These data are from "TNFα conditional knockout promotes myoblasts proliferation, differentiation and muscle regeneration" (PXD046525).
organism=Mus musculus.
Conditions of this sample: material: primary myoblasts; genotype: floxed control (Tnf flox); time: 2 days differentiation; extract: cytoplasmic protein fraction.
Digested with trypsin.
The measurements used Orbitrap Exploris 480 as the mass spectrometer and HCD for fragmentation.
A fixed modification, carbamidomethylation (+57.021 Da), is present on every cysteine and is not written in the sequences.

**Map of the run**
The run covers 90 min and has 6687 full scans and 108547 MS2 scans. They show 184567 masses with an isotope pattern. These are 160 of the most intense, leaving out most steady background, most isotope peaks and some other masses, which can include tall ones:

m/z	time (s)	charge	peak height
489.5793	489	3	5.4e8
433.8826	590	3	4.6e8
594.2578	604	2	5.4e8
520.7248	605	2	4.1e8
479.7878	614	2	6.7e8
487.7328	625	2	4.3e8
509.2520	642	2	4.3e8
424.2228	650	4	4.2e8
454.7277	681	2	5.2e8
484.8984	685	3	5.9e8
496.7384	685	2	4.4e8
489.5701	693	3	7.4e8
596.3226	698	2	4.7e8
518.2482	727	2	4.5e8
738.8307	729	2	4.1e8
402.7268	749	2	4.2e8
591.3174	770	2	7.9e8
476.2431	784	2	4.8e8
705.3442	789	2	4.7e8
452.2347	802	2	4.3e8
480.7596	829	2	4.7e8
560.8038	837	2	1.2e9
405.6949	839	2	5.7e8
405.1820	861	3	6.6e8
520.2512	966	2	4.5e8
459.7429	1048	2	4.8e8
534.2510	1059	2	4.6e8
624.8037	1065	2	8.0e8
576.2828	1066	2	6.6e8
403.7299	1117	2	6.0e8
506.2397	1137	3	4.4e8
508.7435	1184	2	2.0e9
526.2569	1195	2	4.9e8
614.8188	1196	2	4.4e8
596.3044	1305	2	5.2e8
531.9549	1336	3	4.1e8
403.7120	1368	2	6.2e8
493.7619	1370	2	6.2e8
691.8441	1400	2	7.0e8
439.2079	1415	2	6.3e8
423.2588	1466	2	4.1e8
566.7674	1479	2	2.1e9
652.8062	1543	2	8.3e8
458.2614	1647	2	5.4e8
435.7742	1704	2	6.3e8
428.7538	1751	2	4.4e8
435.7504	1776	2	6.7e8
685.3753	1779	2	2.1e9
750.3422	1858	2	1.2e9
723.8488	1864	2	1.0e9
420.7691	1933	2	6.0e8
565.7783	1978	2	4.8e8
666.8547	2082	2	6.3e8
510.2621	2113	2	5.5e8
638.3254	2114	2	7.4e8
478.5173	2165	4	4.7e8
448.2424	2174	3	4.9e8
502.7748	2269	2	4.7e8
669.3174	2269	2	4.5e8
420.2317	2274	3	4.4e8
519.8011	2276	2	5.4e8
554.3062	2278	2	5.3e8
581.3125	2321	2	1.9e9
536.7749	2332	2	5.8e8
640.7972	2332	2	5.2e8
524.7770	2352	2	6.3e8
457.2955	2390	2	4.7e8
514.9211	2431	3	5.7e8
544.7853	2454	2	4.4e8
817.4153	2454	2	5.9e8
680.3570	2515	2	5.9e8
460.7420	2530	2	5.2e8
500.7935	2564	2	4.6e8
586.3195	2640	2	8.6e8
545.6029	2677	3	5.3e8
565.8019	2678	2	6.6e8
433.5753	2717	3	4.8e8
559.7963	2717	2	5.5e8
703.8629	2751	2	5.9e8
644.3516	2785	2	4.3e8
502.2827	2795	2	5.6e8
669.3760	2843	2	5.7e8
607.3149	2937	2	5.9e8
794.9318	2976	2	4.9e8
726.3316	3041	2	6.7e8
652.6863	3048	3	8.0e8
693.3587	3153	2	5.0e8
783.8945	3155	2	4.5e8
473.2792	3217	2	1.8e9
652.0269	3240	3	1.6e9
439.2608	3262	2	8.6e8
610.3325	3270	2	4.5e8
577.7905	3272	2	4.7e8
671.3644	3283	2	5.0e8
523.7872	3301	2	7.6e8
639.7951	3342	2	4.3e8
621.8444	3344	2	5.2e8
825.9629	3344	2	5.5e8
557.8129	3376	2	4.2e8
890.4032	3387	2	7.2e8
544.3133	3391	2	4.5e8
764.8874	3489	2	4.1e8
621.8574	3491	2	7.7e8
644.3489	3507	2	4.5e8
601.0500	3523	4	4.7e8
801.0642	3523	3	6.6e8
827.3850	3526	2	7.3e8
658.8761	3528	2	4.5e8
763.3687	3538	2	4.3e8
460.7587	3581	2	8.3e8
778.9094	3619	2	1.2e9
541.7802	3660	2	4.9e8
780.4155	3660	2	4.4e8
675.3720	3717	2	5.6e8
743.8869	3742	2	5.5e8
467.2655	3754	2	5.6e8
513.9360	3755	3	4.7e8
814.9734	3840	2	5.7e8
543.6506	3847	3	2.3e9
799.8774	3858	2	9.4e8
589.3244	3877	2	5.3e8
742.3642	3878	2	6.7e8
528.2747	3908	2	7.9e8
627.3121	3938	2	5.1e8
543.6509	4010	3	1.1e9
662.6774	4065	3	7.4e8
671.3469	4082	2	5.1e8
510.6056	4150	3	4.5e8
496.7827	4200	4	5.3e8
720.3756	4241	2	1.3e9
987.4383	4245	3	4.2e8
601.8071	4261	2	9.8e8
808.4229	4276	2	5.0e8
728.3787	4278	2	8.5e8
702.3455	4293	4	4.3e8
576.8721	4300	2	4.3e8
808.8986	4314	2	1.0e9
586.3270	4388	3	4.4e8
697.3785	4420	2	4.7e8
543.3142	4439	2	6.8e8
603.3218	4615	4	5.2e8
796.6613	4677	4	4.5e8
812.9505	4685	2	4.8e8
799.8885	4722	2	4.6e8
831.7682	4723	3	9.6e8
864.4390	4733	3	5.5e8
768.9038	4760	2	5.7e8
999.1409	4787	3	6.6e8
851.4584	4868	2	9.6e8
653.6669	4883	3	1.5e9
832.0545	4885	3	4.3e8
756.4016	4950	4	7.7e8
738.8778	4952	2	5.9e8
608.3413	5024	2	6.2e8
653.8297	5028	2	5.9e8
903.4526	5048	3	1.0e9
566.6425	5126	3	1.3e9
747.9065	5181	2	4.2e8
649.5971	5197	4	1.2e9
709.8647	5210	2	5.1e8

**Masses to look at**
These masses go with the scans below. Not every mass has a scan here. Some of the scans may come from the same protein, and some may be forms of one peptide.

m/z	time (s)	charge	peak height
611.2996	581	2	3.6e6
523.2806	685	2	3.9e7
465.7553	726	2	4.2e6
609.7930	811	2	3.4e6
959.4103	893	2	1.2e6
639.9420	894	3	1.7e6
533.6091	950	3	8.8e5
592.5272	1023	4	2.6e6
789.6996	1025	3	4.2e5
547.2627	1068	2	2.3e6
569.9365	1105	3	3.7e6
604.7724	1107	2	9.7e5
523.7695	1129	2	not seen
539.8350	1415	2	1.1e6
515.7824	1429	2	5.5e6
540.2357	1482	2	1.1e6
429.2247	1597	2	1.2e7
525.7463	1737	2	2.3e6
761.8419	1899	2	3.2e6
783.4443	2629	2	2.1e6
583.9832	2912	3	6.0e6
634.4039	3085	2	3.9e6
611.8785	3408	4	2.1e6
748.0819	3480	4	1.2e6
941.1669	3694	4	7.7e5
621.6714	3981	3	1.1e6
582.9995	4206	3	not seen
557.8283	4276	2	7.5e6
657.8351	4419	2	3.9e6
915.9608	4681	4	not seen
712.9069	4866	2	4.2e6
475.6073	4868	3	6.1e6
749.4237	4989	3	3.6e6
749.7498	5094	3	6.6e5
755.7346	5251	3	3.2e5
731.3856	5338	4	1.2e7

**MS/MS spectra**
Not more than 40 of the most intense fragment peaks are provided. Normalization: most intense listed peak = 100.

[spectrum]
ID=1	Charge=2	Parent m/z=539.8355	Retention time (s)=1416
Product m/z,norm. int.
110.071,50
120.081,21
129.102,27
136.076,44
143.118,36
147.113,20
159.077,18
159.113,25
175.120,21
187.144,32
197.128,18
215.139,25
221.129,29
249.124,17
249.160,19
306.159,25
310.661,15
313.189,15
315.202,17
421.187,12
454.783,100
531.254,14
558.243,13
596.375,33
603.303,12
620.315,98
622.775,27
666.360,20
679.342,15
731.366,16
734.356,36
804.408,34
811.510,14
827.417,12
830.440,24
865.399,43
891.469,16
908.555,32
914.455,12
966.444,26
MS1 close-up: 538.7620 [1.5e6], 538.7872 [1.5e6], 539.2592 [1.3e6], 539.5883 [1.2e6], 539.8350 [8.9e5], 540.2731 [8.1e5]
Ions assigned:
  147.113 y1
  315.202 y3
  596.375 y6
  811.510 y8
  908.555 y9
  454.783 y9^2
  129.102 y1-H2O
  143.118 a2
  313.189 int. PSK
Top hit: GLPSKPALPAK
Chance of being right: 0.99
Source protein: 182 kDa tankyrase-1-binding protein (Tnks1bp1, P58871)

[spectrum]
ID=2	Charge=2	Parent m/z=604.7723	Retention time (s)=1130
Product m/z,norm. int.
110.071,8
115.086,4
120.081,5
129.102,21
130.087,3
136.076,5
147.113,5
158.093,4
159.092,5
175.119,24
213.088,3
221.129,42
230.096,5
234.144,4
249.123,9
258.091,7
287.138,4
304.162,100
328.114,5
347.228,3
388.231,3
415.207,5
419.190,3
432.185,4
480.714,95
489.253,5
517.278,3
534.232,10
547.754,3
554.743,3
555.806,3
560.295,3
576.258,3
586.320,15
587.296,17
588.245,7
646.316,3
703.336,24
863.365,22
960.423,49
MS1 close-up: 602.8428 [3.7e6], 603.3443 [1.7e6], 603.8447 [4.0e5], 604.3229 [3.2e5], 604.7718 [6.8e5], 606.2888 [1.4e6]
Ions assigned:
  175.119 y1
  388.231 y4
  517.278 y5
  646.316 y6
  703.336 y7
  863.365 y8
  432.185 y8^2
  960.423 y9
  480.714 y9^2
  249.123 b2
  158.093 y1-NH3
  221.129 a2
  230.096 int. PC-CO
  258.091 int. PC
  120.081 imm F
Top hit: TFPCGEEAAAR
Chance of being right: 0.99
Source protein: 182 kDa tankyrase-1-binding protein (Tnks1bp1, P58871)

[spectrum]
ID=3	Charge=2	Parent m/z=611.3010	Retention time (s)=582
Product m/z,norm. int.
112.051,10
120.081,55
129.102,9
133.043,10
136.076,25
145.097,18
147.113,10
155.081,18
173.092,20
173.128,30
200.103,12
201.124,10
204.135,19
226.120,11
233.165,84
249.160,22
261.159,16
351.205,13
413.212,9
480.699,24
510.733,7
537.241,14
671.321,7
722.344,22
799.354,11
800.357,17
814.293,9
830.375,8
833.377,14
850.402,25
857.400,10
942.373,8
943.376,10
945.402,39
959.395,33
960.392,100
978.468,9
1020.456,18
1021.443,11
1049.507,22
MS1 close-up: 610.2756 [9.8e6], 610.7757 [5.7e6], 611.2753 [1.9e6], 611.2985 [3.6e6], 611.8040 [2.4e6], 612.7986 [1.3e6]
Ions assigned:
  147.113 y1
  204.135 y2
  351.205 y3
  722.344 y6
  850.402 y7
  978.468 y8
  1049.507 y9
  173.092 b2
  129.102 y1-H2O
  833.377 y7-NH3
  155.081 b2-H2O
  226.120 b3-H2O
  145.097 a2
  120.081 imm F
Top hit: ATAQQNQEFGK
Chance of being right: 0.90
Source protein: 182 kDa tankyrase-1-binding protein (Tnks1bp1, P58871)

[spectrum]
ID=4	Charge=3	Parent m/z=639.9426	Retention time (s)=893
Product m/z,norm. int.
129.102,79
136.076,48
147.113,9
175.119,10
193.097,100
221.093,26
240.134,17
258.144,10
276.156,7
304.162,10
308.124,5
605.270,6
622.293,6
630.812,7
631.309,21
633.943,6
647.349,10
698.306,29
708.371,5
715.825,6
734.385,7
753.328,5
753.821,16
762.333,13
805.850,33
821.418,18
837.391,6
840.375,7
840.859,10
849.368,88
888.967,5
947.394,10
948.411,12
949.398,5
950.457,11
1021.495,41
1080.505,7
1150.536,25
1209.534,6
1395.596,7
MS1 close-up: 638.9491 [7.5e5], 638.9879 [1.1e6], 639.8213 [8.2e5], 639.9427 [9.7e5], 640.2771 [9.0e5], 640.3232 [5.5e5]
Ions assigned:
  147.113 y1
  276.156 y2
  708.371 y5
  1080.505 y8
  1209.534 y9
  605.270 y9^2
  1395.596 y11
  698.306 y11^2
  762.333 y12^2
  805.850 y13^2
  849.368 y14^2
  221.093 b2
  308.124 b3
  129.102 y1-H2O
  258.144 y2-H2O
  753.328 y12-H2O^2
  753.821 y12-NH3^2
  840.859 y14-NH3^2
  193.097 a2
  633.943 precursor-H2O^3
  136.076 imm Y
Top hit: GYSSQDAEEQDREFEK
Chance of being right: 0.99
Source protein: 182 kDa tankyrase-1-binding protein (Tnks1bp1, P58871)
Probably co-isolated: KEAESSPFVER, 2+, precursor 639.82. Ions: y1 175.119, y2 304.162, y5 647.349, y6 734.385, y7 821.418, y8 950.457, y9 1021.495, y10 1150.536

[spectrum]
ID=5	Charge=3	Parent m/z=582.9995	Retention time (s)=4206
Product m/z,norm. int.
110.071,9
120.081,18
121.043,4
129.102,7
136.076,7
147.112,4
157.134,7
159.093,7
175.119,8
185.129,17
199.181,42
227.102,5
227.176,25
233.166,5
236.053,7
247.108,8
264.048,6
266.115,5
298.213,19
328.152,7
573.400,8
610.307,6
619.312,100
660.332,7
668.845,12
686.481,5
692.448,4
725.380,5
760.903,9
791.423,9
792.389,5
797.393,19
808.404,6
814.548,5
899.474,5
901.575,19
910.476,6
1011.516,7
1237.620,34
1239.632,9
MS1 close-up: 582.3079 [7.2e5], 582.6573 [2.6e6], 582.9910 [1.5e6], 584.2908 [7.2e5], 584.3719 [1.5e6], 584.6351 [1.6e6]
Ions assigned:
  175.119 y1
  660.332 y5
  797.393 y6
  910.476 y7
  1011.516 y8
  1237.620 y10
  619.312 y10^2
  668.845 y11^2
  760.903 y13^2
  227.176 b2
  298.213 b3
  610.307 y10-H2O^2
  199.181 a2
  157.134 int. LA-CO
  185.129 int. LA
  227.102 int. PE
  328.152 int. PET
  110.071 imm H
Top hit: ILALVPETIHDELQR
Chance of being right: 0.99
Source protein: DNA primase small subunit (Prim1, P20664)

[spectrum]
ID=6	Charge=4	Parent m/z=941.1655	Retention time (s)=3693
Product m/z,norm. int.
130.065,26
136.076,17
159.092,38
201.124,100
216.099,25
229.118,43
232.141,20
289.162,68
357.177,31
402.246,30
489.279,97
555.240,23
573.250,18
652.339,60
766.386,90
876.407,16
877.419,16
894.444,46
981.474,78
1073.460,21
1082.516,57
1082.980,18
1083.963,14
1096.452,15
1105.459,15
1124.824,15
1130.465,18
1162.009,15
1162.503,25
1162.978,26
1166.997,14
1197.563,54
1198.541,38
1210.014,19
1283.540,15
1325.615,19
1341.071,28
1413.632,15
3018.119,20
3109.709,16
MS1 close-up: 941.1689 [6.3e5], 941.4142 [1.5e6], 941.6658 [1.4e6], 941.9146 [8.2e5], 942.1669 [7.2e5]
Ions assigned:
  232.141 y2
  289.162 y3
  402.246 y4
  489.279 y5
  652.339 y6
  766.386 y7
  894.444 y8
  981.474 y9
  1082.516 y10
  1197.563 y11
  1325.615 y12
  229.118 b2
  357.177 b3
  573.250 b5
  876.407 b8
  877.419 y8-NH3
  555.240 b5-H2O
  1073.460 b21-H2O^2
  1166.997 b22-NH3^2
  1210.014 b23-H2O^2
  201.124 a2
  216.099 int. QS
  136.076 imm Y
  159.092 imm W
Top hit: DLQSEFGVATDSHHSSFGSSSWSQDTSQNYSLGGR
Chance of being right: 0.90
Source protein: 182 kDa tankyrase-1-binding protein (Tnks1bp1, P58871)

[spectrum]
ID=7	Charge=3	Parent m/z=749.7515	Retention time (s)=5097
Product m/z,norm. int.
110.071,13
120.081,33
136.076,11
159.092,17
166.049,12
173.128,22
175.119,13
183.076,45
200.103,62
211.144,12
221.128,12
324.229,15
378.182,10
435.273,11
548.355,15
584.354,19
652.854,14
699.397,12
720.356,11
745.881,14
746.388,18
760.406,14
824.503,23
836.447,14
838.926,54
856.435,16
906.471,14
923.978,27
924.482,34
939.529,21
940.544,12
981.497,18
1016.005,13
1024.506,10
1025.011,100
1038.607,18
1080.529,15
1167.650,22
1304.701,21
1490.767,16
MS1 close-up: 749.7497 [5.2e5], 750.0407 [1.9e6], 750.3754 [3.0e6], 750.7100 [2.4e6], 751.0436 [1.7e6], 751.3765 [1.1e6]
Ions assigned:
  175.119 y1
  856.435 y16^2
  211.144 b2
  324.229 b3
  110.071 imm H
Top hit: LPLLVSLDLSGNSLHGN[Deamidated]LVER
Chance of being right: 0.20
Competing matches: LPLLVSLDLSGN[Deamidated]SLHGNLVER - 0.15
Source protein: Transforming growth factor beta activator LRRC32 (Lrrc32, G3XA59), if the peptide is right

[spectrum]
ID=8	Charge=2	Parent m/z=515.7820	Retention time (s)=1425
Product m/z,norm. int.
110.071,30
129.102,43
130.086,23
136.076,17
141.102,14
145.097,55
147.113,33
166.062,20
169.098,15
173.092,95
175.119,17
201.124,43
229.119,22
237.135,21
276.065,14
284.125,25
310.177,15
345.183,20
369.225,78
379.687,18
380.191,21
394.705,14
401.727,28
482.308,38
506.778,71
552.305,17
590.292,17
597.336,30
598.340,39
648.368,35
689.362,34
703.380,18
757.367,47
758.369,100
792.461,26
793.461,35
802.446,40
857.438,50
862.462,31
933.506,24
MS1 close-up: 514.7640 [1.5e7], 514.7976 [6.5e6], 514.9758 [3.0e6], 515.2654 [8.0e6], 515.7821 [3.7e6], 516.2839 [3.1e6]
Ions assigned:
  147.113 y1
  310.177 y2
  552.305 y4
  689.362 y5
  345.183 y5^2
  802.446 y6
  401.727 y6^2
  229.119 b2
  129.102 y1-H2O
  130.086 y1-NH3
  590.292 b5-H2O
  703.380 b6-H2O
  201.124 a2
  506.778 precursor-H2O^2
  380.191 int. LHE
  110.071 imm H
  136.076 imm Y
Top hit: EVLHELYK
Chance of being right: 0.99
Source protein: V-type proton ATPase subunit C 1 (Atp6v1c1, Q9Z1G3)
Probably co-isolated: TAVCDIPPR, 2+, precursor 514.76. Ions: b2 173.092, y1 175.119, y3 369.225, y4 482.308, y5 597.336, y6 757.367

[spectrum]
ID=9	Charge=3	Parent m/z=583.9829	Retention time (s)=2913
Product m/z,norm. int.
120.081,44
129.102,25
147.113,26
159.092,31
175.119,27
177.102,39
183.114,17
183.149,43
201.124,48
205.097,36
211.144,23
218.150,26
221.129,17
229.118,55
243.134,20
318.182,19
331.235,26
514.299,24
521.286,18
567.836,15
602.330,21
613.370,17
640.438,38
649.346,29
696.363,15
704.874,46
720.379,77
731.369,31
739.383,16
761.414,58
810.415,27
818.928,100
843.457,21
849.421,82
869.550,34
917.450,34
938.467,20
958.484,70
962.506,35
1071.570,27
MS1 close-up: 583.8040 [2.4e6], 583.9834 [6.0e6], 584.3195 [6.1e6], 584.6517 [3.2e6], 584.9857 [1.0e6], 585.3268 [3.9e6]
Ions assigned:
  147.113 y1
  218.150 y2
  331.235 y3
  640.438 y6
  869.550 y9
  567.836 y11^2
  704.874 y13^2
  761.414 y14^2
  818.928 y15^2
  229.118 b2
  129.102 y1-H2O
  696.363 y13-NH3^2
  810.415 y15-NH3^2
  201.124 a2
Top hit: IDICNHQGATPLVLAK
Chance of being right: 0.99
Source protein: Ankyrin repeat domain-containing protein 46 (Ankrd46, Q8BTZ5)

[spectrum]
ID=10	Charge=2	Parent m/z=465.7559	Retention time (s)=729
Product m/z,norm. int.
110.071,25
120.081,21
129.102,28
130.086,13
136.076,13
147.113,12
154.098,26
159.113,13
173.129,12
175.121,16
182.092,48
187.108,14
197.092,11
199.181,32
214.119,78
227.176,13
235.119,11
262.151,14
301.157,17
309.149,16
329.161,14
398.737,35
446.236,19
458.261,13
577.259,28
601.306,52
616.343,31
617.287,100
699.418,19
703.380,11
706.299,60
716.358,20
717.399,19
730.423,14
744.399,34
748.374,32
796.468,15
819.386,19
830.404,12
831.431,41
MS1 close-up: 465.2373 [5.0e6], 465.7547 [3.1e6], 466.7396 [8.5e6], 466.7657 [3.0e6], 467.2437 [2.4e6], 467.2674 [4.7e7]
Ions assigned:
  175.121 y1
  262.151 y2
  446.236 y4
  616.343 y6
  744.399 y8
  831.431 y9
  187.108 b2
  159.113 a2
Top hit: VSGAGLSPSR
Chance of being right: 0.99
Source protein: 182 kDa tankyrase-1-binding protein (Tnks1bp1, P58871)

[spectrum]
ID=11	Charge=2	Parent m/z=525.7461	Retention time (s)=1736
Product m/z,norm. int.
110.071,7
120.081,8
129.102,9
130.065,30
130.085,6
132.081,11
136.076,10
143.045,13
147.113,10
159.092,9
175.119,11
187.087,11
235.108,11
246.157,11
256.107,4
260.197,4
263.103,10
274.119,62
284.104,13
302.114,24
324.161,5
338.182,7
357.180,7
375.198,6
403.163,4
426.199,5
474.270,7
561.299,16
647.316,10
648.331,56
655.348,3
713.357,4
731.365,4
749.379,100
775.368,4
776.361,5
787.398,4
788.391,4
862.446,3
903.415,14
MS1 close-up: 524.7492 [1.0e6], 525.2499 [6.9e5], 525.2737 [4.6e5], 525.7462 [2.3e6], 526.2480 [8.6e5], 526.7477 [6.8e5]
Ions assigned:
  175.119 y1
  246.157 y2
  375.198 y3
  474.270 y4
  561.299 y5
  648.331 y6
  749.379 y7
  302.114 b2
  403.163 b3
  731.365 y7-H2O
  284.104 b2-H2O
  274.119 a2
  159.092 imm W
Top hit: DWTSSVEAR
Chance of being right: 0.99
Source protein: 182 kDa tankyrase-1-binding protein (Tnks1bp1, P58871)

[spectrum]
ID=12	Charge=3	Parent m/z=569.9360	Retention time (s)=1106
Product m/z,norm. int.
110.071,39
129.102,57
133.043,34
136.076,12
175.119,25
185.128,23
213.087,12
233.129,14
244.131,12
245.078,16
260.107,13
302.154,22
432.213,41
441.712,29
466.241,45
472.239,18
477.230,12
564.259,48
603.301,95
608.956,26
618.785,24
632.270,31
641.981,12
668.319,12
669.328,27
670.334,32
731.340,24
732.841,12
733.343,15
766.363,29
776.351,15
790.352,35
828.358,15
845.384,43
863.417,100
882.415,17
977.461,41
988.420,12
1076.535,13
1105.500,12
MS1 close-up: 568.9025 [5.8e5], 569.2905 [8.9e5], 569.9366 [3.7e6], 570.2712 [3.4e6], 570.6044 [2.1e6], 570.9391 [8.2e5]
Ions assigned:
  175.119 y1
  466.241 y3
  603.301 y4
  302.154 y4^2
  766.363 y5
  863.417 y6
  432.213 y6^2
  977.461 y7
  1076.535 y8
  618.785 y9^2
  668.319 y10^2
  732.841 y11^2
  790.352 y12^2
  244.131 b2
  472.239 b4
  632.270 b5
  731.340 b6
  845.384 b7
  1105.500 b9
  828.358 b7-NH3
  564.259 precursor-NH3^3
  245.078 int. DE
  260.107 int. VC
  110.071 imm H
  133.043 imm C(cam)
  136.076 imm Y
  733.343 y11^2 M+1
Top hit: KDEVCVNPYHYQR
Chance of being right: 0.99
Source protein: Mothers against decapentaplegic homolog 2 (Smad2, Q62432) (or a close relative)

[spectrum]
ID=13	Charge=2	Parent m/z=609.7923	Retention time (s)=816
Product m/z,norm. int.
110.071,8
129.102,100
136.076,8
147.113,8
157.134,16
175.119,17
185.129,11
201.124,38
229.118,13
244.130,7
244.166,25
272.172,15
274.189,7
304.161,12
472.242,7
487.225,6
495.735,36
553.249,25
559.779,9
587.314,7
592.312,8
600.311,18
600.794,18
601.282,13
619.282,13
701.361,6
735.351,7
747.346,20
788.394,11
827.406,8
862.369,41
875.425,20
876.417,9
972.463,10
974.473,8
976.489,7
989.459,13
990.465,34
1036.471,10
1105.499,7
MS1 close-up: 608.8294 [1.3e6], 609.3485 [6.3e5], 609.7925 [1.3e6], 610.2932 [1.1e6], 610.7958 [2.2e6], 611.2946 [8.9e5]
Ions assigned:
  175.119 y1
  272.172 y2
  587.314 y5
  701.361 y6
  788.394 y7
  875.425 y8
  989.459 y9
  229.118 b2
  201.124 a2
  990.465 y9 M+1
Top hit: DLNSSNSVEPR at M+1
Chance of being right: 0.90

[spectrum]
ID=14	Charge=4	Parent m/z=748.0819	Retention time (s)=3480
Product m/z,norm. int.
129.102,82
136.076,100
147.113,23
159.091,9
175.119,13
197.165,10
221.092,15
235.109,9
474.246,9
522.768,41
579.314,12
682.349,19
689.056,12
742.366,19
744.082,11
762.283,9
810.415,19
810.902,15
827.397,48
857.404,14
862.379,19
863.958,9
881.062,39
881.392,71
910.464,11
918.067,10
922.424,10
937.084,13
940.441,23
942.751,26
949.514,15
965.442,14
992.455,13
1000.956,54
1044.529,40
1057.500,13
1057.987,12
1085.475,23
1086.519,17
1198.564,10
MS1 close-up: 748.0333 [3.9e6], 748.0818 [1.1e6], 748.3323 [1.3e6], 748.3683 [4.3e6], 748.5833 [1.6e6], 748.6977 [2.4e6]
Ions assigned:
  175.119 y1
  949.514 y8
  827.397 y13^2
  940.441 y15^2
  881.062 y22^3
  942.751 y24^3
  221.092 b2
  136.076 imm Y
  881.392 y22^3 M+1
Top hit: YGQGGSCREDPEPFCYHNTFLLADR
Chance of being right: 0.90
Source protein: Secernin-2 (Scrn2, Q8VCA8)
Probably co-isolated: KIASEYYDDLPHYNSWIK, 3+, precursor 748.03. Ions: y1 147.113, y6 810.415, y8 1044.529, b9 1085.475, b10 1198.564

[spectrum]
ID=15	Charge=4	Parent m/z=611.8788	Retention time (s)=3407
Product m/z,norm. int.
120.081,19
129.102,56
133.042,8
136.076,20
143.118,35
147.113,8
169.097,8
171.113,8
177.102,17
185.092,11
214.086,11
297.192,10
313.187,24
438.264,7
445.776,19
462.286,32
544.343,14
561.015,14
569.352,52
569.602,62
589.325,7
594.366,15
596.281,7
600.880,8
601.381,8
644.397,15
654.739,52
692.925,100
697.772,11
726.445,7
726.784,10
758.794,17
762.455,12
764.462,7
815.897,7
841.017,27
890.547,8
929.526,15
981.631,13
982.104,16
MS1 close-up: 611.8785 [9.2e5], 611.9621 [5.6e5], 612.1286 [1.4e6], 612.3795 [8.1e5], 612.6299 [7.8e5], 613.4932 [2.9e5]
Ions assigned:
  438.264 y8^2
  544.343 y10^2
  600.880 y11^2
  644.397 y12^2
  692.925 y13^2
  462.286 y13^3
  841.017 y16^2
  561.015 y16^3
  654.739 y19^3
  726.445 y21^3
  758.794 y22^3
  569.352 y22^4
  171.113 b2
  764.462 b8
  143.118 a2
  169.097 int. PA
  185.092 int. PS
  297.192 int. KPA
  313.187 int. PSK
  569.602 y22^4 M+1
  601.381 y11^2 M+1
  726.784 y21^3 M+1
Top hit: GLPSKPALPAKPSLLVPVGPRPPR
Chance of being right: 0.90
Source protein: 182 kDa tankyrase-1-binding protein (Tnks1bp1, P58871)

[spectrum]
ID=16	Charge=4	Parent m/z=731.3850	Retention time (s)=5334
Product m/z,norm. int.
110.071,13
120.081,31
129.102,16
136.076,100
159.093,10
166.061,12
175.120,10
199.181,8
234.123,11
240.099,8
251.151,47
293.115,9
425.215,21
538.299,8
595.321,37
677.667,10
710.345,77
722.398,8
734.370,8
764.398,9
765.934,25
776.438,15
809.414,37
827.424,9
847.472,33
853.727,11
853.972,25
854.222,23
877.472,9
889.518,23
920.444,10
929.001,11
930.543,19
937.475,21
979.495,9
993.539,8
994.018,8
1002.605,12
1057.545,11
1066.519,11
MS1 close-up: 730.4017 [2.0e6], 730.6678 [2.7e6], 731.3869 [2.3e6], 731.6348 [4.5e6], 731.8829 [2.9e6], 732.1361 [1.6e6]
Ions assigned:
  175.120 y1
  425.215 y3
  538.299 y4
  595.321 y5
  710.345 y6
  809.414 y7
  937.475 y8
  1066.519 y9
  251.151 b2
  930.543 b9
  765.934 b14^2
  847.472 b15^2
  929.001 b16^2
  1057.545 b18^2
  920.444 y8-NH3
  293.115 int. YE
  110.071 imm H
  120.081 imm F
  136.076 imm Y
Top hit: LHPGIIDAIKPFLDYYEQVDGISYR
Chance of being right: 0.99
Source protein: Torsin-1B (Tor1b, Q9ER41)

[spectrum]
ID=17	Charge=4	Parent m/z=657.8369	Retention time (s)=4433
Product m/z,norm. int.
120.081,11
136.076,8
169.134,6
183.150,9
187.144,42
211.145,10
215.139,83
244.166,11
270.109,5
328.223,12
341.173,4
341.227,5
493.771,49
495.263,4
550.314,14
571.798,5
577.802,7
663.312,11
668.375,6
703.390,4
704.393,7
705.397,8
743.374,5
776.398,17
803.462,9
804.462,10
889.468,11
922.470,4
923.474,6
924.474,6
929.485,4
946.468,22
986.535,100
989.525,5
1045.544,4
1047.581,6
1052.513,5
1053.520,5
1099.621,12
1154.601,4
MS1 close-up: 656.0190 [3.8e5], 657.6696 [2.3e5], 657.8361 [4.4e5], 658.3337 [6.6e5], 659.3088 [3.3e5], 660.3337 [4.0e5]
Ions assigned:
  244.166 y2
  668.375 y7
  929.485 y10
  1154.601 y13
  577.802 y13^2
  120.081 imm F
  136.076 imm Y
Top hit: VCSPIISGLYQGAGAPGAGGFGAQAPPK
Chance of being right: 0.60
Source protein: Heat shock 70 kDa protein 1B (Hspa1b, P17879), if the peptide is right

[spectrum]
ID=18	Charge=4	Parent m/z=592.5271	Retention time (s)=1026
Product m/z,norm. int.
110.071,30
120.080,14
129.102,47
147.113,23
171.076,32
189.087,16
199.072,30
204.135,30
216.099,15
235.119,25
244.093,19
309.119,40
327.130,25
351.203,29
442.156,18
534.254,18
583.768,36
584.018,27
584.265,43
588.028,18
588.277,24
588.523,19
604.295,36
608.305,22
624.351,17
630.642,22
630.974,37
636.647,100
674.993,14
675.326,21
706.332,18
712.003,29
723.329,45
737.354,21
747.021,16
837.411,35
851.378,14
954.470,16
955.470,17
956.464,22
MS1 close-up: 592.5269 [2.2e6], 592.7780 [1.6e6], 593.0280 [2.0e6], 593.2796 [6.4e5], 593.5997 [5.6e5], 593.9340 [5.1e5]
Ions assigned:
  147.113 y1
  204.135 y2
  351.203 y3
  608.305 y5
  723.329 y6
  737.354 y12^2
  837.411 y14^2
  604.295 y15^3
  954.470 y16^2
  636.647 y16^3
  674.993 y17^3
  129.102 y1-H2O
  199.072 b2-H2O
  327.130 b3-H2O
  442.156 b4-H2O
  189.087 a2
  588.028 precursor-H2O^4
  588.277 precursor-NH3^4
  216.099 int. SQ
  235.119 int. PH
  244.093 int. QD
  110.071 imm H
  120.080 imm F
  588.523 precursor-NH3^4 M+1
  675.326 y17^3 M+1
Top hit: ESQDPHSIHDKELQDQEFGK
Chance of being right: 0.99
Source protein: 182 kDa tankyrase-1-binding protein (Tnks1bp1, P58871)

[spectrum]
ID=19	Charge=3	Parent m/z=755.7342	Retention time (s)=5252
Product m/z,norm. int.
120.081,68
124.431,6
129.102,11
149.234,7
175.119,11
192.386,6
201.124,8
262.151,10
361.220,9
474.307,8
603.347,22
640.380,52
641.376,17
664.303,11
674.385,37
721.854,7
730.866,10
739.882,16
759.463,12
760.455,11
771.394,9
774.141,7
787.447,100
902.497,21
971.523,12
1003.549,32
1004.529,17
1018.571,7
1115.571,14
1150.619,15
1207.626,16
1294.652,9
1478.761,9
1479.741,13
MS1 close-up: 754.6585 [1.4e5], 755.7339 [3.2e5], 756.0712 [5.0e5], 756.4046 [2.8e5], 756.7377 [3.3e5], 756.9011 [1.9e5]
Ions assigned:
  175.119 y1
  262.151 y2
  361.220 y3
  474.307 y4
  603.347 y5
  674.385 y6
  902.497 y8
  1003.549 y9
  1150.619 y10
  1207.626 y11
  1294.652 y12
  1478.761 y14
  739.882 y14^2
  640.380 b6
  787.447 b7
  971.523 b9
  1115.571 b11
  730.866 b14-H2O^2
  120.081 imm F
Top hit: RADILAFPSSGFTDLAEIVSR
Chance of being right: 0.99
Source protein: Patatin-like phospholipase domain-containing protein 6 (Pnpla6, Q3TRM4)

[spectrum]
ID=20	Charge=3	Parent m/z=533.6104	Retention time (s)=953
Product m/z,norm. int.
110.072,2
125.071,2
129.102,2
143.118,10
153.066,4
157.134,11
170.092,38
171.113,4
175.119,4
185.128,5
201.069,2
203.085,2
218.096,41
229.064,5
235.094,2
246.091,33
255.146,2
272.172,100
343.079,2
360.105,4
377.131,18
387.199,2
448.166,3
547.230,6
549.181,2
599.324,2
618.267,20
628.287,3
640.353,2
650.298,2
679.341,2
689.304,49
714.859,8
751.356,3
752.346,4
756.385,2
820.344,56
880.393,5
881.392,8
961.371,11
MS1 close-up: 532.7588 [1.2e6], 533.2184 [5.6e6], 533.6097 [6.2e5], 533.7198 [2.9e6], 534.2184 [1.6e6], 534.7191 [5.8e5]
Ions assigned:
  628.287 y5
  756.385 y6
  599.324 y10^2
  679.341 y11^2
  714.859 y12^2
  171.113 b2
  129.102 y1-H2O
  143.118 a2
  110.072 imm H
Top hit: AVACSLQIKPCHSK
Chance of being right: 0.90
Source protein: Reversion-inducing cysteine-rich protein with Kazal motifs (Reck, Q9Z0J1)
Probably co-isolated: NMMAACDPR, 2+, precursor 533.22. Ions: y1 175.119, b2 246.091, y2 272.172, b3 377.131, y3 387.199, b4 448.166, y4 547.230, y5 618.267, y6 689.304, y7 820.344

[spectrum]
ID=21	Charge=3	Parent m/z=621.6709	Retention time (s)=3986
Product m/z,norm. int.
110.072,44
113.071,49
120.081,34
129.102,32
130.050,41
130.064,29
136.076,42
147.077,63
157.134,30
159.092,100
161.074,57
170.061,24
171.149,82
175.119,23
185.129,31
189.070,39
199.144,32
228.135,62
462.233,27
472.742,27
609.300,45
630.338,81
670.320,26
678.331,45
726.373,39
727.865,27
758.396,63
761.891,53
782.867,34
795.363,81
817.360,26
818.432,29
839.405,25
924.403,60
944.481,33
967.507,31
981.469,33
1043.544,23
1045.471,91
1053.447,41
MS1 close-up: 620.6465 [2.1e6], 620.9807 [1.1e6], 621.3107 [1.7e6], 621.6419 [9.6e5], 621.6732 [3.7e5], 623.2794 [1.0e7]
Ions assigned:
  175.119 y1
  630.338 y5
  967.507 y8
  726.373 y12^2
  761.891 y13^2
  818.432 y14^2
  228.135 b2
  110.072 imm H
  159.092 imm W
Top hit: LNLAENQLSHLPAWTR
Chance of being right: 0.90
Source protein: Transforming growth factor beta activator LRRC32 (Lrrc32, G3XA59)

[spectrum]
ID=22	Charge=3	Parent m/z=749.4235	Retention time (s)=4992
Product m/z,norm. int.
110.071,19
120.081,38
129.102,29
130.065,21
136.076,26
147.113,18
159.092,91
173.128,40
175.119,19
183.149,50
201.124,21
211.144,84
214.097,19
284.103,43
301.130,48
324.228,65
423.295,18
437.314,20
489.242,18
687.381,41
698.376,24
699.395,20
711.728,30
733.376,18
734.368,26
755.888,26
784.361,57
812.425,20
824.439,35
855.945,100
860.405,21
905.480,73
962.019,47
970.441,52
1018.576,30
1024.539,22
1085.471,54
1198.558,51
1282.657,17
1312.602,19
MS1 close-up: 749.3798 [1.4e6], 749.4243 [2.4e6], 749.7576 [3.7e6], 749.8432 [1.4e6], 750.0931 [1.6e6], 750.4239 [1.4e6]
Ions assigned:
  175.119 y1
  687.381 y6
  824.439 y7
  1282.657 y12
  698.376 y13^2
  755.888 y14^2
  812.425 y15^2
  855.945 y16^2
  905.480 y17^2
  962.019 y18^2
  1018.576 y19^2
  711.728 y20^3
  211.144 b2
  324.228 b3
  437.314 b4
  183.149 a2
  173.128 int. SL-CO
  201.124 int. SL
  423.295 int. PLLV
  110.071 imm H
Top hit: LPLLVSLDLSGNSLHGNLVER
Chance of being right: 0.99
Source protein: Transforming growth factor beta activator LRRC32 (Lrrc32, G3XA59)

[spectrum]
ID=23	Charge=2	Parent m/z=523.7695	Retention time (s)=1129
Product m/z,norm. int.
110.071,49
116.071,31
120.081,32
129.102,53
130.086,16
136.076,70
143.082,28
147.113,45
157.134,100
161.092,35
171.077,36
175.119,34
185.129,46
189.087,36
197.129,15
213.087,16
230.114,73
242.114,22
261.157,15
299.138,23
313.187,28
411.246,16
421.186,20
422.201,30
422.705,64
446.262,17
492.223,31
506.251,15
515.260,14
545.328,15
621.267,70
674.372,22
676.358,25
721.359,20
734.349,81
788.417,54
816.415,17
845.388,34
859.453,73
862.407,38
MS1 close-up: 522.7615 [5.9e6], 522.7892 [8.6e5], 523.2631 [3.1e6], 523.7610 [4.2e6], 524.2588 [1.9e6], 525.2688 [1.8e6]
Ions assigned:
  147.113 y1
  261.157 y2
  421.186 y3
  492.223 y4
  621.267 y5
  734.349 y6
  862.407 y7
  185.129 b2
  313.187 b3
  129.102 y1-H2O
  130.086 y1-NH3
  845.388 y7-NH3
  422.705 y7-H2O^2
  157.134 a2
  515.260 precursor-NH3^2
Top hit: ALQIEACNK
Chance of being right: 0.99
Source protein: Reversion-inducing cysteine-rich protein with Kazal motifs (Reck, Q9Z0J1)

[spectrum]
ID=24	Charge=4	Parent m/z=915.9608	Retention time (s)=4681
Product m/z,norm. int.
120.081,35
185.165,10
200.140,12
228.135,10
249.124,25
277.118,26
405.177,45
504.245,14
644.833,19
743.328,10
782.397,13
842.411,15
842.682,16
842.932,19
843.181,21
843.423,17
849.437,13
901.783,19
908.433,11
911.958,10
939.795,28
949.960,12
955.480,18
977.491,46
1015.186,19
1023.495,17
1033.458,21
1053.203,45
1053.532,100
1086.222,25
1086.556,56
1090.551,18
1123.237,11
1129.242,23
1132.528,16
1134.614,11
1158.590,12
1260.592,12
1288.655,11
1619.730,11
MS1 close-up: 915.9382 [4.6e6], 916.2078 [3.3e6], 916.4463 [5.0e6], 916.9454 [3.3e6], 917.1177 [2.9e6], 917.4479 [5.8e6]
Ions assigned:
  743.328 y6
  955.480 y8
  1288.655 y11
  644.833 y11^2
  782.397 y13^2
  908.433 y15^2
  1158.590 y19^2
  939.795 y24^3
  977.491 y25^3
  1015.186 y26^3
  1053.203 y27^3
  1086.222 y28^3
  277.118 b2
  405.177 b3
  504.245 b4
  249.124 a2
  200.140 int. QV-CO
  228.135 int. QV
  120.081 imm F
  1053.532 y27^3 M+1
  1086.556 y28^3 M+1
Top hit: FEQVNLLDSEAVHHLIHDFQPHVIVHCAAER
Chance of being right: 0.90
Source protein: Methionine adenosyltransferase 2 subunit beta (Mat2b, Q99LB6)

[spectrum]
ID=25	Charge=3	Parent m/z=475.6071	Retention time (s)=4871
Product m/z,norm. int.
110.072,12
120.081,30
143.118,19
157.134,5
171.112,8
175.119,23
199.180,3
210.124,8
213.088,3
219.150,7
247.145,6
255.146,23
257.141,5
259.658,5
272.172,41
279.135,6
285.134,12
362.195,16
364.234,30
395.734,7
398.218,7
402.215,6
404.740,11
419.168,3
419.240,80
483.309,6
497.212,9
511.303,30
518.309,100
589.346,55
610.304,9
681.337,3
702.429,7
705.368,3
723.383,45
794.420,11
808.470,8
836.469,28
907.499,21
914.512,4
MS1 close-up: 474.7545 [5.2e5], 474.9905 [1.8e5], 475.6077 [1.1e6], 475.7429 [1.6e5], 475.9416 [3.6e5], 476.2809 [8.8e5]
Ions assigned:
  175.119 y1
  272.172 y2
  419.240 y3
  210.124 y3^2
  518.309 y4
  259.658 y4^2
  589.346 y5
  702.429 y6
  914.512 y8
  364.234 b3
  511.303 b4
  723.383 b6
  362.195 b6^2
  836.469 b7
  907.499 b8
  255.146 y2-NH3
  402.215 y3-NH3
  705.368 b6-H2O
  199.180 a2
  483.309 a4
  808.470 a7
  143.118 int. AV-CO
  171.112 int. AV
  213.088 int. PD
  219.150 int. VF-CO
  247.145 int. VF
  257.141 int. HF-CO
  285.134 int. HF
  398.218 int. LHF
  497.212 int. HFPD
  110.072 imm H
  120.081 imm F
Top hit: LLHFPDLAVFPR
Chance of being right: 0.99
Source protein: Transforming growth factor beta activator LRRC32 (Lrrc32, G3XA59)

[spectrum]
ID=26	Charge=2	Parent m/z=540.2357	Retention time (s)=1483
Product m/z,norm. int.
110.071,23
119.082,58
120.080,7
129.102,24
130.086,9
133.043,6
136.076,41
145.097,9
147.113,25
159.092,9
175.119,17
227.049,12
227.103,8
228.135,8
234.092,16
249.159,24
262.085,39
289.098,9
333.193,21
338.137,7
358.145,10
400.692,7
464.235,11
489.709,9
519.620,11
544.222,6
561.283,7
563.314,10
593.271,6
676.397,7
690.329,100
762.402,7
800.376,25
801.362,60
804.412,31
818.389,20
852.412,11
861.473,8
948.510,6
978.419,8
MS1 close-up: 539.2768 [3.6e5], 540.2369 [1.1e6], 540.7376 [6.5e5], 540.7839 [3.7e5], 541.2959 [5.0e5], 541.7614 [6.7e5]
Ions assigned:
  147.113 y1
  333.193 y2
  464.235 y3
  593.271 y4
  690.329 y5
  818.389 y6
  978.419 y7
  489.709 y7^2
  262.085 b2
  129.102 y1-H2O
  130.086 y1-NH3
  800.376 y6-H2O
  801.362 y6-NH3
  400.692 y6-H2O^2
  234.092 a2
  227.103 int. PE
  289.098 int. CQ
  358.145 int. PEM
  544.222 int. PEMW
  133.043 imm C(cam)
  159.092 imm W
Top hit: TCQPEMWK
Chance of being right: 0.99
Source protein: Reversion-inducing cysteine-rich protein with Kazal motifs (Reck, Q9Z0J1)

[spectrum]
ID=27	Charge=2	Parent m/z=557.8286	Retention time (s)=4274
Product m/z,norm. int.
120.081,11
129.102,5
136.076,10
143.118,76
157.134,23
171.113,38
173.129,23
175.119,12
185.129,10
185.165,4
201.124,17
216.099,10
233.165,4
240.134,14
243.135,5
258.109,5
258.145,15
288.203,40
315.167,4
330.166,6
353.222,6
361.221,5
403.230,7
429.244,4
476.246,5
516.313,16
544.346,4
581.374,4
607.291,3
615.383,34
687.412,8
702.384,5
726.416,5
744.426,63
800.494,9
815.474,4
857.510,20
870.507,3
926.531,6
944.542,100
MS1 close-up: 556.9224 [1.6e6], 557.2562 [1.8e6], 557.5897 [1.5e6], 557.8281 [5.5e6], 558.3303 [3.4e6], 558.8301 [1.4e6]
Ions assigned:
  175.119 y1
  288.203 y2
  403.230 y3
  516.313 y4
  615.383 y5
  744.426 y6
  857.510 y7
  944.542 y8
  171.113 b2
  258.145 b3
  726.416 y6-H2O
  926.531 y8-H2O
  240.134 b3-H2O
  353.222 b4-H2O
  143.118 a2
  173.129 int. SL-CO
  201.124 int. SL
  243.135 int. LE
  330.166 int. SLE
Top hit: AVSLEVLDLR
Chance of being right: 0.99
Source protein: Transforming growth factor beta activator LRRC32 (Lrrc32, G3XA59)

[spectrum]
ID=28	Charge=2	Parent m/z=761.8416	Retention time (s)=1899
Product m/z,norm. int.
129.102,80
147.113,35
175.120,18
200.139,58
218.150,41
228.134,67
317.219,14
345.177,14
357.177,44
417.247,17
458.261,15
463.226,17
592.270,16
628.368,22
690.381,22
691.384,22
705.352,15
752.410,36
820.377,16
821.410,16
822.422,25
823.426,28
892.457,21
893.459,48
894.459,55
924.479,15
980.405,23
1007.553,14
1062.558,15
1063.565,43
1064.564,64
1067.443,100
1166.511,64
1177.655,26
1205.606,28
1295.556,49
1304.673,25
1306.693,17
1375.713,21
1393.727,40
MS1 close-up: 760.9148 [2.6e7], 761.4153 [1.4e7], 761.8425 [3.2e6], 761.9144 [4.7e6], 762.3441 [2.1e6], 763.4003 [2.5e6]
Ions assigned:
  175.120 y1
  463.226 y5
  592.270 y6
  705.352 y7
  820.377 y8
  980.405 y9
  1067.443 y10
  1166.511 y11
  1295.556 y12
  228.134 b2
  357.177 b3
  200.139 a2
Top hit: NLEVSCDLESGGSR
Chance of being right: 0.99
Source protein: 182 kDa tankyrase-1-binding protein (Tnks1bp1, P58871)
Probably co-isolated: KSEIGIAMGSGTAVAK, 2+, precursor 760.41. Ions: y1 147.113, y2 218.150, y3 317.219, b3 345.177, b4 458.261, b6 628.368, y8 690.381, y10 892.457, y12 1062.558

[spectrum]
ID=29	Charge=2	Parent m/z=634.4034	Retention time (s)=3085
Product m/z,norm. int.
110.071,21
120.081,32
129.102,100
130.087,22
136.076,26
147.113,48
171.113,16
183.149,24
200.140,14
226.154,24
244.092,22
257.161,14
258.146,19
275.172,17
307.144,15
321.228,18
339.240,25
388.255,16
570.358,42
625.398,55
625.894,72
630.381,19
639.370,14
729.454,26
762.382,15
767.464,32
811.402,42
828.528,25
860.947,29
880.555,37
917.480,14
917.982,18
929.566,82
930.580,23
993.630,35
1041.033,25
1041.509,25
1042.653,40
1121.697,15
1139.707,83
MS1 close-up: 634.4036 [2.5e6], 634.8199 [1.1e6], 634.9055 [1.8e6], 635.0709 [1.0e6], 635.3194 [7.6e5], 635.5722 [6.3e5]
Ions assigned:
  147.113 y1
  275.172 y2
  388.255 y3
  630.381 y5
  729.454 y6
  828.528 y7
  929.566 y8
  1042.653 y9
  1139.707 y10
  570.358 y10^2
  226.154 b2
  339.240 b3
  767.464 b7
  880.555 b8
  993.630 b9
  1121.697 b10
  129.102 y1-H2O
  130.087 y1-NH3
  257.161 y2-H2O
  258.146 y2-NH3
  321.228 b3-H2O
  625.398 precursor-H2O^2
  625.894 precursor-NH3^2
  639.370 int. PITVVE
Top hit: KPITVVEILQK
Chance of being right: 0.99
Source protein: Reversion-inducing cysteine-rich protein with Kazal motifs (Reck, Q9Z0J1)

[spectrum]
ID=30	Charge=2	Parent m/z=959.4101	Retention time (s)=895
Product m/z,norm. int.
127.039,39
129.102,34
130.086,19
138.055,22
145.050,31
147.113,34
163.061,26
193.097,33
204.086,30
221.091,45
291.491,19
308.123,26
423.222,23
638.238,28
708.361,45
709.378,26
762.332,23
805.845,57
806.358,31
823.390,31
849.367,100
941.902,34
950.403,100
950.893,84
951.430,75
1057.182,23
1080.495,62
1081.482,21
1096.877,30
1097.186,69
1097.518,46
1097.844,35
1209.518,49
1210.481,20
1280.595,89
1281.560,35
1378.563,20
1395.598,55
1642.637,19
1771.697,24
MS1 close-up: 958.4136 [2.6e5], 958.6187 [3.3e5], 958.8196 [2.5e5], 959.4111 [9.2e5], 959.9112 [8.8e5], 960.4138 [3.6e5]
Same neutral mass as scan 4, in a different charge state and at about the same time. Shared peaks include scan 4's y1, y5, y8, y9, y11, y12^2, y13^2 and y14^2.
Ions assigned:
  147.113 y1
  423.222 y3
  708.361 y5
  823.390 y6
  1080.495 y8
  1209.518 y9
  1280.595 y10
  1395.598 y11
  762.332 y12^2
  805.845 y13^2
  849.367 y14^2
  221.091 b2
  308.123 b3
  638.238 b6
  1642.637 b14
  1771.697 b15
  129.102 y1-H2O
  130.086 y1-NH3
  806.358 y6-NH3
  1378.563 y11-NH3
  193.097 a2
  950.403 precursor-H2O^2
  950.893 precursor-NH3^2
Top hit: GYSSQDAEEQDREFEK
Chance of being right: 0.99
Source protein: 182 kDa tankyrase-1-binding protein (Tnks1bp1, P58871)

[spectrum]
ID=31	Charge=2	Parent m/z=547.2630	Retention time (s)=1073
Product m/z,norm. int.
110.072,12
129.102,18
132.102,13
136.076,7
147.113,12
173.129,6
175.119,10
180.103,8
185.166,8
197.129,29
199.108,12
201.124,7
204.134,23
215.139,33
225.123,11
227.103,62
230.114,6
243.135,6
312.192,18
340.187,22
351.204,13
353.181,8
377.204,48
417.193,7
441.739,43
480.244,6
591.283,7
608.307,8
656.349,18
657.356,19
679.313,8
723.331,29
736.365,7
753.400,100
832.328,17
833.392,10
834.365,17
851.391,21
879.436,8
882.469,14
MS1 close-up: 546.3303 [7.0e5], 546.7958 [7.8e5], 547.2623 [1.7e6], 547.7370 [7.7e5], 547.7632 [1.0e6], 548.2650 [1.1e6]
Compared with scan 18, this peptide measures about 1273.57 Da lighter. The peaks in common include scan 18's y1, y2, y3, y5 and y6.
Ions assigned:
  147.113 y1
  204.134 y2
  351.204 y3
  480.244 y4
  608.307 y5
  723.331 y6
  851.391 y7
  243.135 b2
  129.102 y1-H2O
  591.283 y5-NH3
  834.365 y7-NH3
  417.193 y7-H2O^2
  225.123 b2-H2O
  353.181 b3-H2O
  215.139 a2
Top hit: ELQDQEFGK
Chance of being right: 0.99
Source protein: 182 kDa tankyrase-1-binding protein (Tnks1bp1, P58871)

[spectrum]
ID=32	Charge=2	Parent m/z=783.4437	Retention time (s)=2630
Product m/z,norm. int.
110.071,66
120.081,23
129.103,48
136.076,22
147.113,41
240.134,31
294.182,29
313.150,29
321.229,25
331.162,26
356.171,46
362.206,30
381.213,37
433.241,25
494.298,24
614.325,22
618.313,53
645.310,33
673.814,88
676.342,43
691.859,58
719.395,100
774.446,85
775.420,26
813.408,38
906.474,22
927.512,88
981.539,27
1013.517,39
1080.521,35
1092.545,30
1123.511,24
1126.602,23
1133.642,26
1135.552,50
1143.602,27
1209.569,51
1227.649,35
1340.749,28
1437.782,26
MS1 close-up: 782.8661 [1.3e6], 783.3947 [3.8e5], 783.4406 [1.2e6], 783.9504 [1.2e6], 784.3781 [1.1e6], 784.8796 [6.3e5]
Ions assigned:
  147.113 y1
  362.206 y4
  433.241 y5
  676.342 y7
  813.408 y8
  1013.517 y10
  1126.602 y11
  1227.649 y12
  614.325 y12^2
  1340.749 y13
  1437.782 y14
  719.395 y14^2
  1133.642 b10
  129.103 y1-H2O
  321.229 b3-H2O
  774.446 precursor-H2O^2
  110.071 imm H
Top hit: KPLTLSLHGWAGTGK
Chance of being right: 0.99
Source protein: Torsin-1B (Tor1b, Q9ER41)

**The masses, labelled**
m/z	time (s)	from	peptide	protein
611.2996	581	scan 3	ATAQQNQEFGK	Tnks1bp1
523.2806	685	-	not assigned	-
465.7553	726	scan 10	VSGAGLSPSR	Tnks1bp1
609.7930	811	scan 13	DLNSSNSVEPR at M+1	-
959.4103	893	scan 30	GYSSQDAEEQDREFEK	Tnks1bp1
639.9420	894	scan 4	GYSSQDAEEQDREFEK	Tnks1bp1
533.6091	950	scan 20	AVACSLQIKPCHSK	Reck
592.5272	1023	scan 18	ESQDPHSIHDKELQDQEFGK	Tnks1bp1
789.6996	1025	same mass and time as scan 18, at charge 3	ESQDPHSIHDKELQDQEFGK	Tnks1bp1
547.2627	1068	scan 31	ELQDQEFGK	Tnks1bp1
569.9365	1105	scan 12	KDEVCVNPYHYQR	Smad2 (or a close relative)
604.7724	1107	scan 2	TFPCGEEAAAR	Tnks1bp1
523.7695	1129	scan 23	ALQIEACNK	Reck
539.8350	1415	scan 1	GLPSKPALPAK	Tnks1bp1
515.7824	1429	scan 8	EVLHELYK	Atp6v1c1
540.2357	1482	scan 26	TCQPEMWK	Reck
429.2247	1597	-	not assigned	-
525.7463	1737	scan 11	DWTSSVEAR	Tnks1bp1
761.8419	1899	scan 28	NLEVSCDLESGGSR	Tnks1bp1
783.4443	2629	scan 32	KPLTLSLHGWAGTGK	Tor1b
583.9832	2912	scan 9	IDICNHQGATPLVLAK	Ankrd46
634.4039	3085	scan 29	KPITVVEILQK	Reck
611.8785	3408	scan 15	GLPSKPALPAKPSLLVPVGPRPPR	Tnks1bp1
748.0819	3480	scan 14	YGQGGSCREDPEPFCYHNTFLLADR	Scrn2
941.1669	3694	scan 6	DLQSEFGVATDSHHSSFGSSSWSQDTSQNYSLGGR	Tnks1bp1
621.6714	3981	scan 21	LNLAENQLSHLPAWTR	Lrrc32
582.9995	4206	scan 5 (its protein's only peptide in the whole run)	ILALVPETIHDELQR	Prim1 (rests on one peptide)
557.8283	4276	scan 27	AVSLEVLDLR	Lrrc32
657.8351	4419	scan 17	VCSPIISGLYQGAGAPGAGGFGAQAPPK (uncertain)	Hspa1b, if the peptide is right
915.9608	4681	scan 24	FEQVNLLDSEAVHHLIHDFQPHVIVHCAAER	Mat2b
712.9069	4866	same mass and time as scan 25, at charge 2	LLHFPDLAVFPR	Lrrc32
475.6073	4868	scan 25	LLHFPDLAVFPR	Lrrc32
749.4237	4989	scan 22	LPLLVSLDLSGNSLHGNLVER	Lrrc32
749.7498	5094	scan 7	LPLLVSLDLSGNSLHGN[Deamidated]LVER (only a guess)	Lrrc32, if the peptide is right
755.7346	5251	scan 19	RADILAFPSSGFTDLAEIVSR	Pnpla6
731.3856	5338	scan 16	LHPGIIDAIKPFLDYYEQVDGISYR	Tor1b

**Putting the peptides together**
- Scans 1, 2, 3, 4, 6, 10, 11, 15, 18, 28, 30 and 31: 11 peptides of 182 kDa tankyrase-1-binding protein (Tnks1bp1, P58871). These scans cover residues 46-69, 403-413, 728-762, 844-863, 909-924, 936-946, 1125-1134, 1219-1227 and 1312-1325 of its 1720 residues.
- Scans 16 and 32: 2 peptides of Torsin-1B (Tor1b, Q9ER41). These scans cover residues 101-115 and 182-206 of its 336 residues.
- Scans 20, 23, 26 and 29: 4 peptides of Reversion-inducing cysteine-rich protein with Kazal motifs (Reck, Q9Z0J1). These scans cover residues 404-425, 851-861 and 896-904 of its 971 residues.
- Scans 21, 22, 25 and 27: 4 peptides of Transforming growth factor beta activator LRRC32 (Lrrc32, G3XA59). These scans cover residues 124-144, 256-267 and 520-545 of its 663 residues. Scan 7 may belong here too.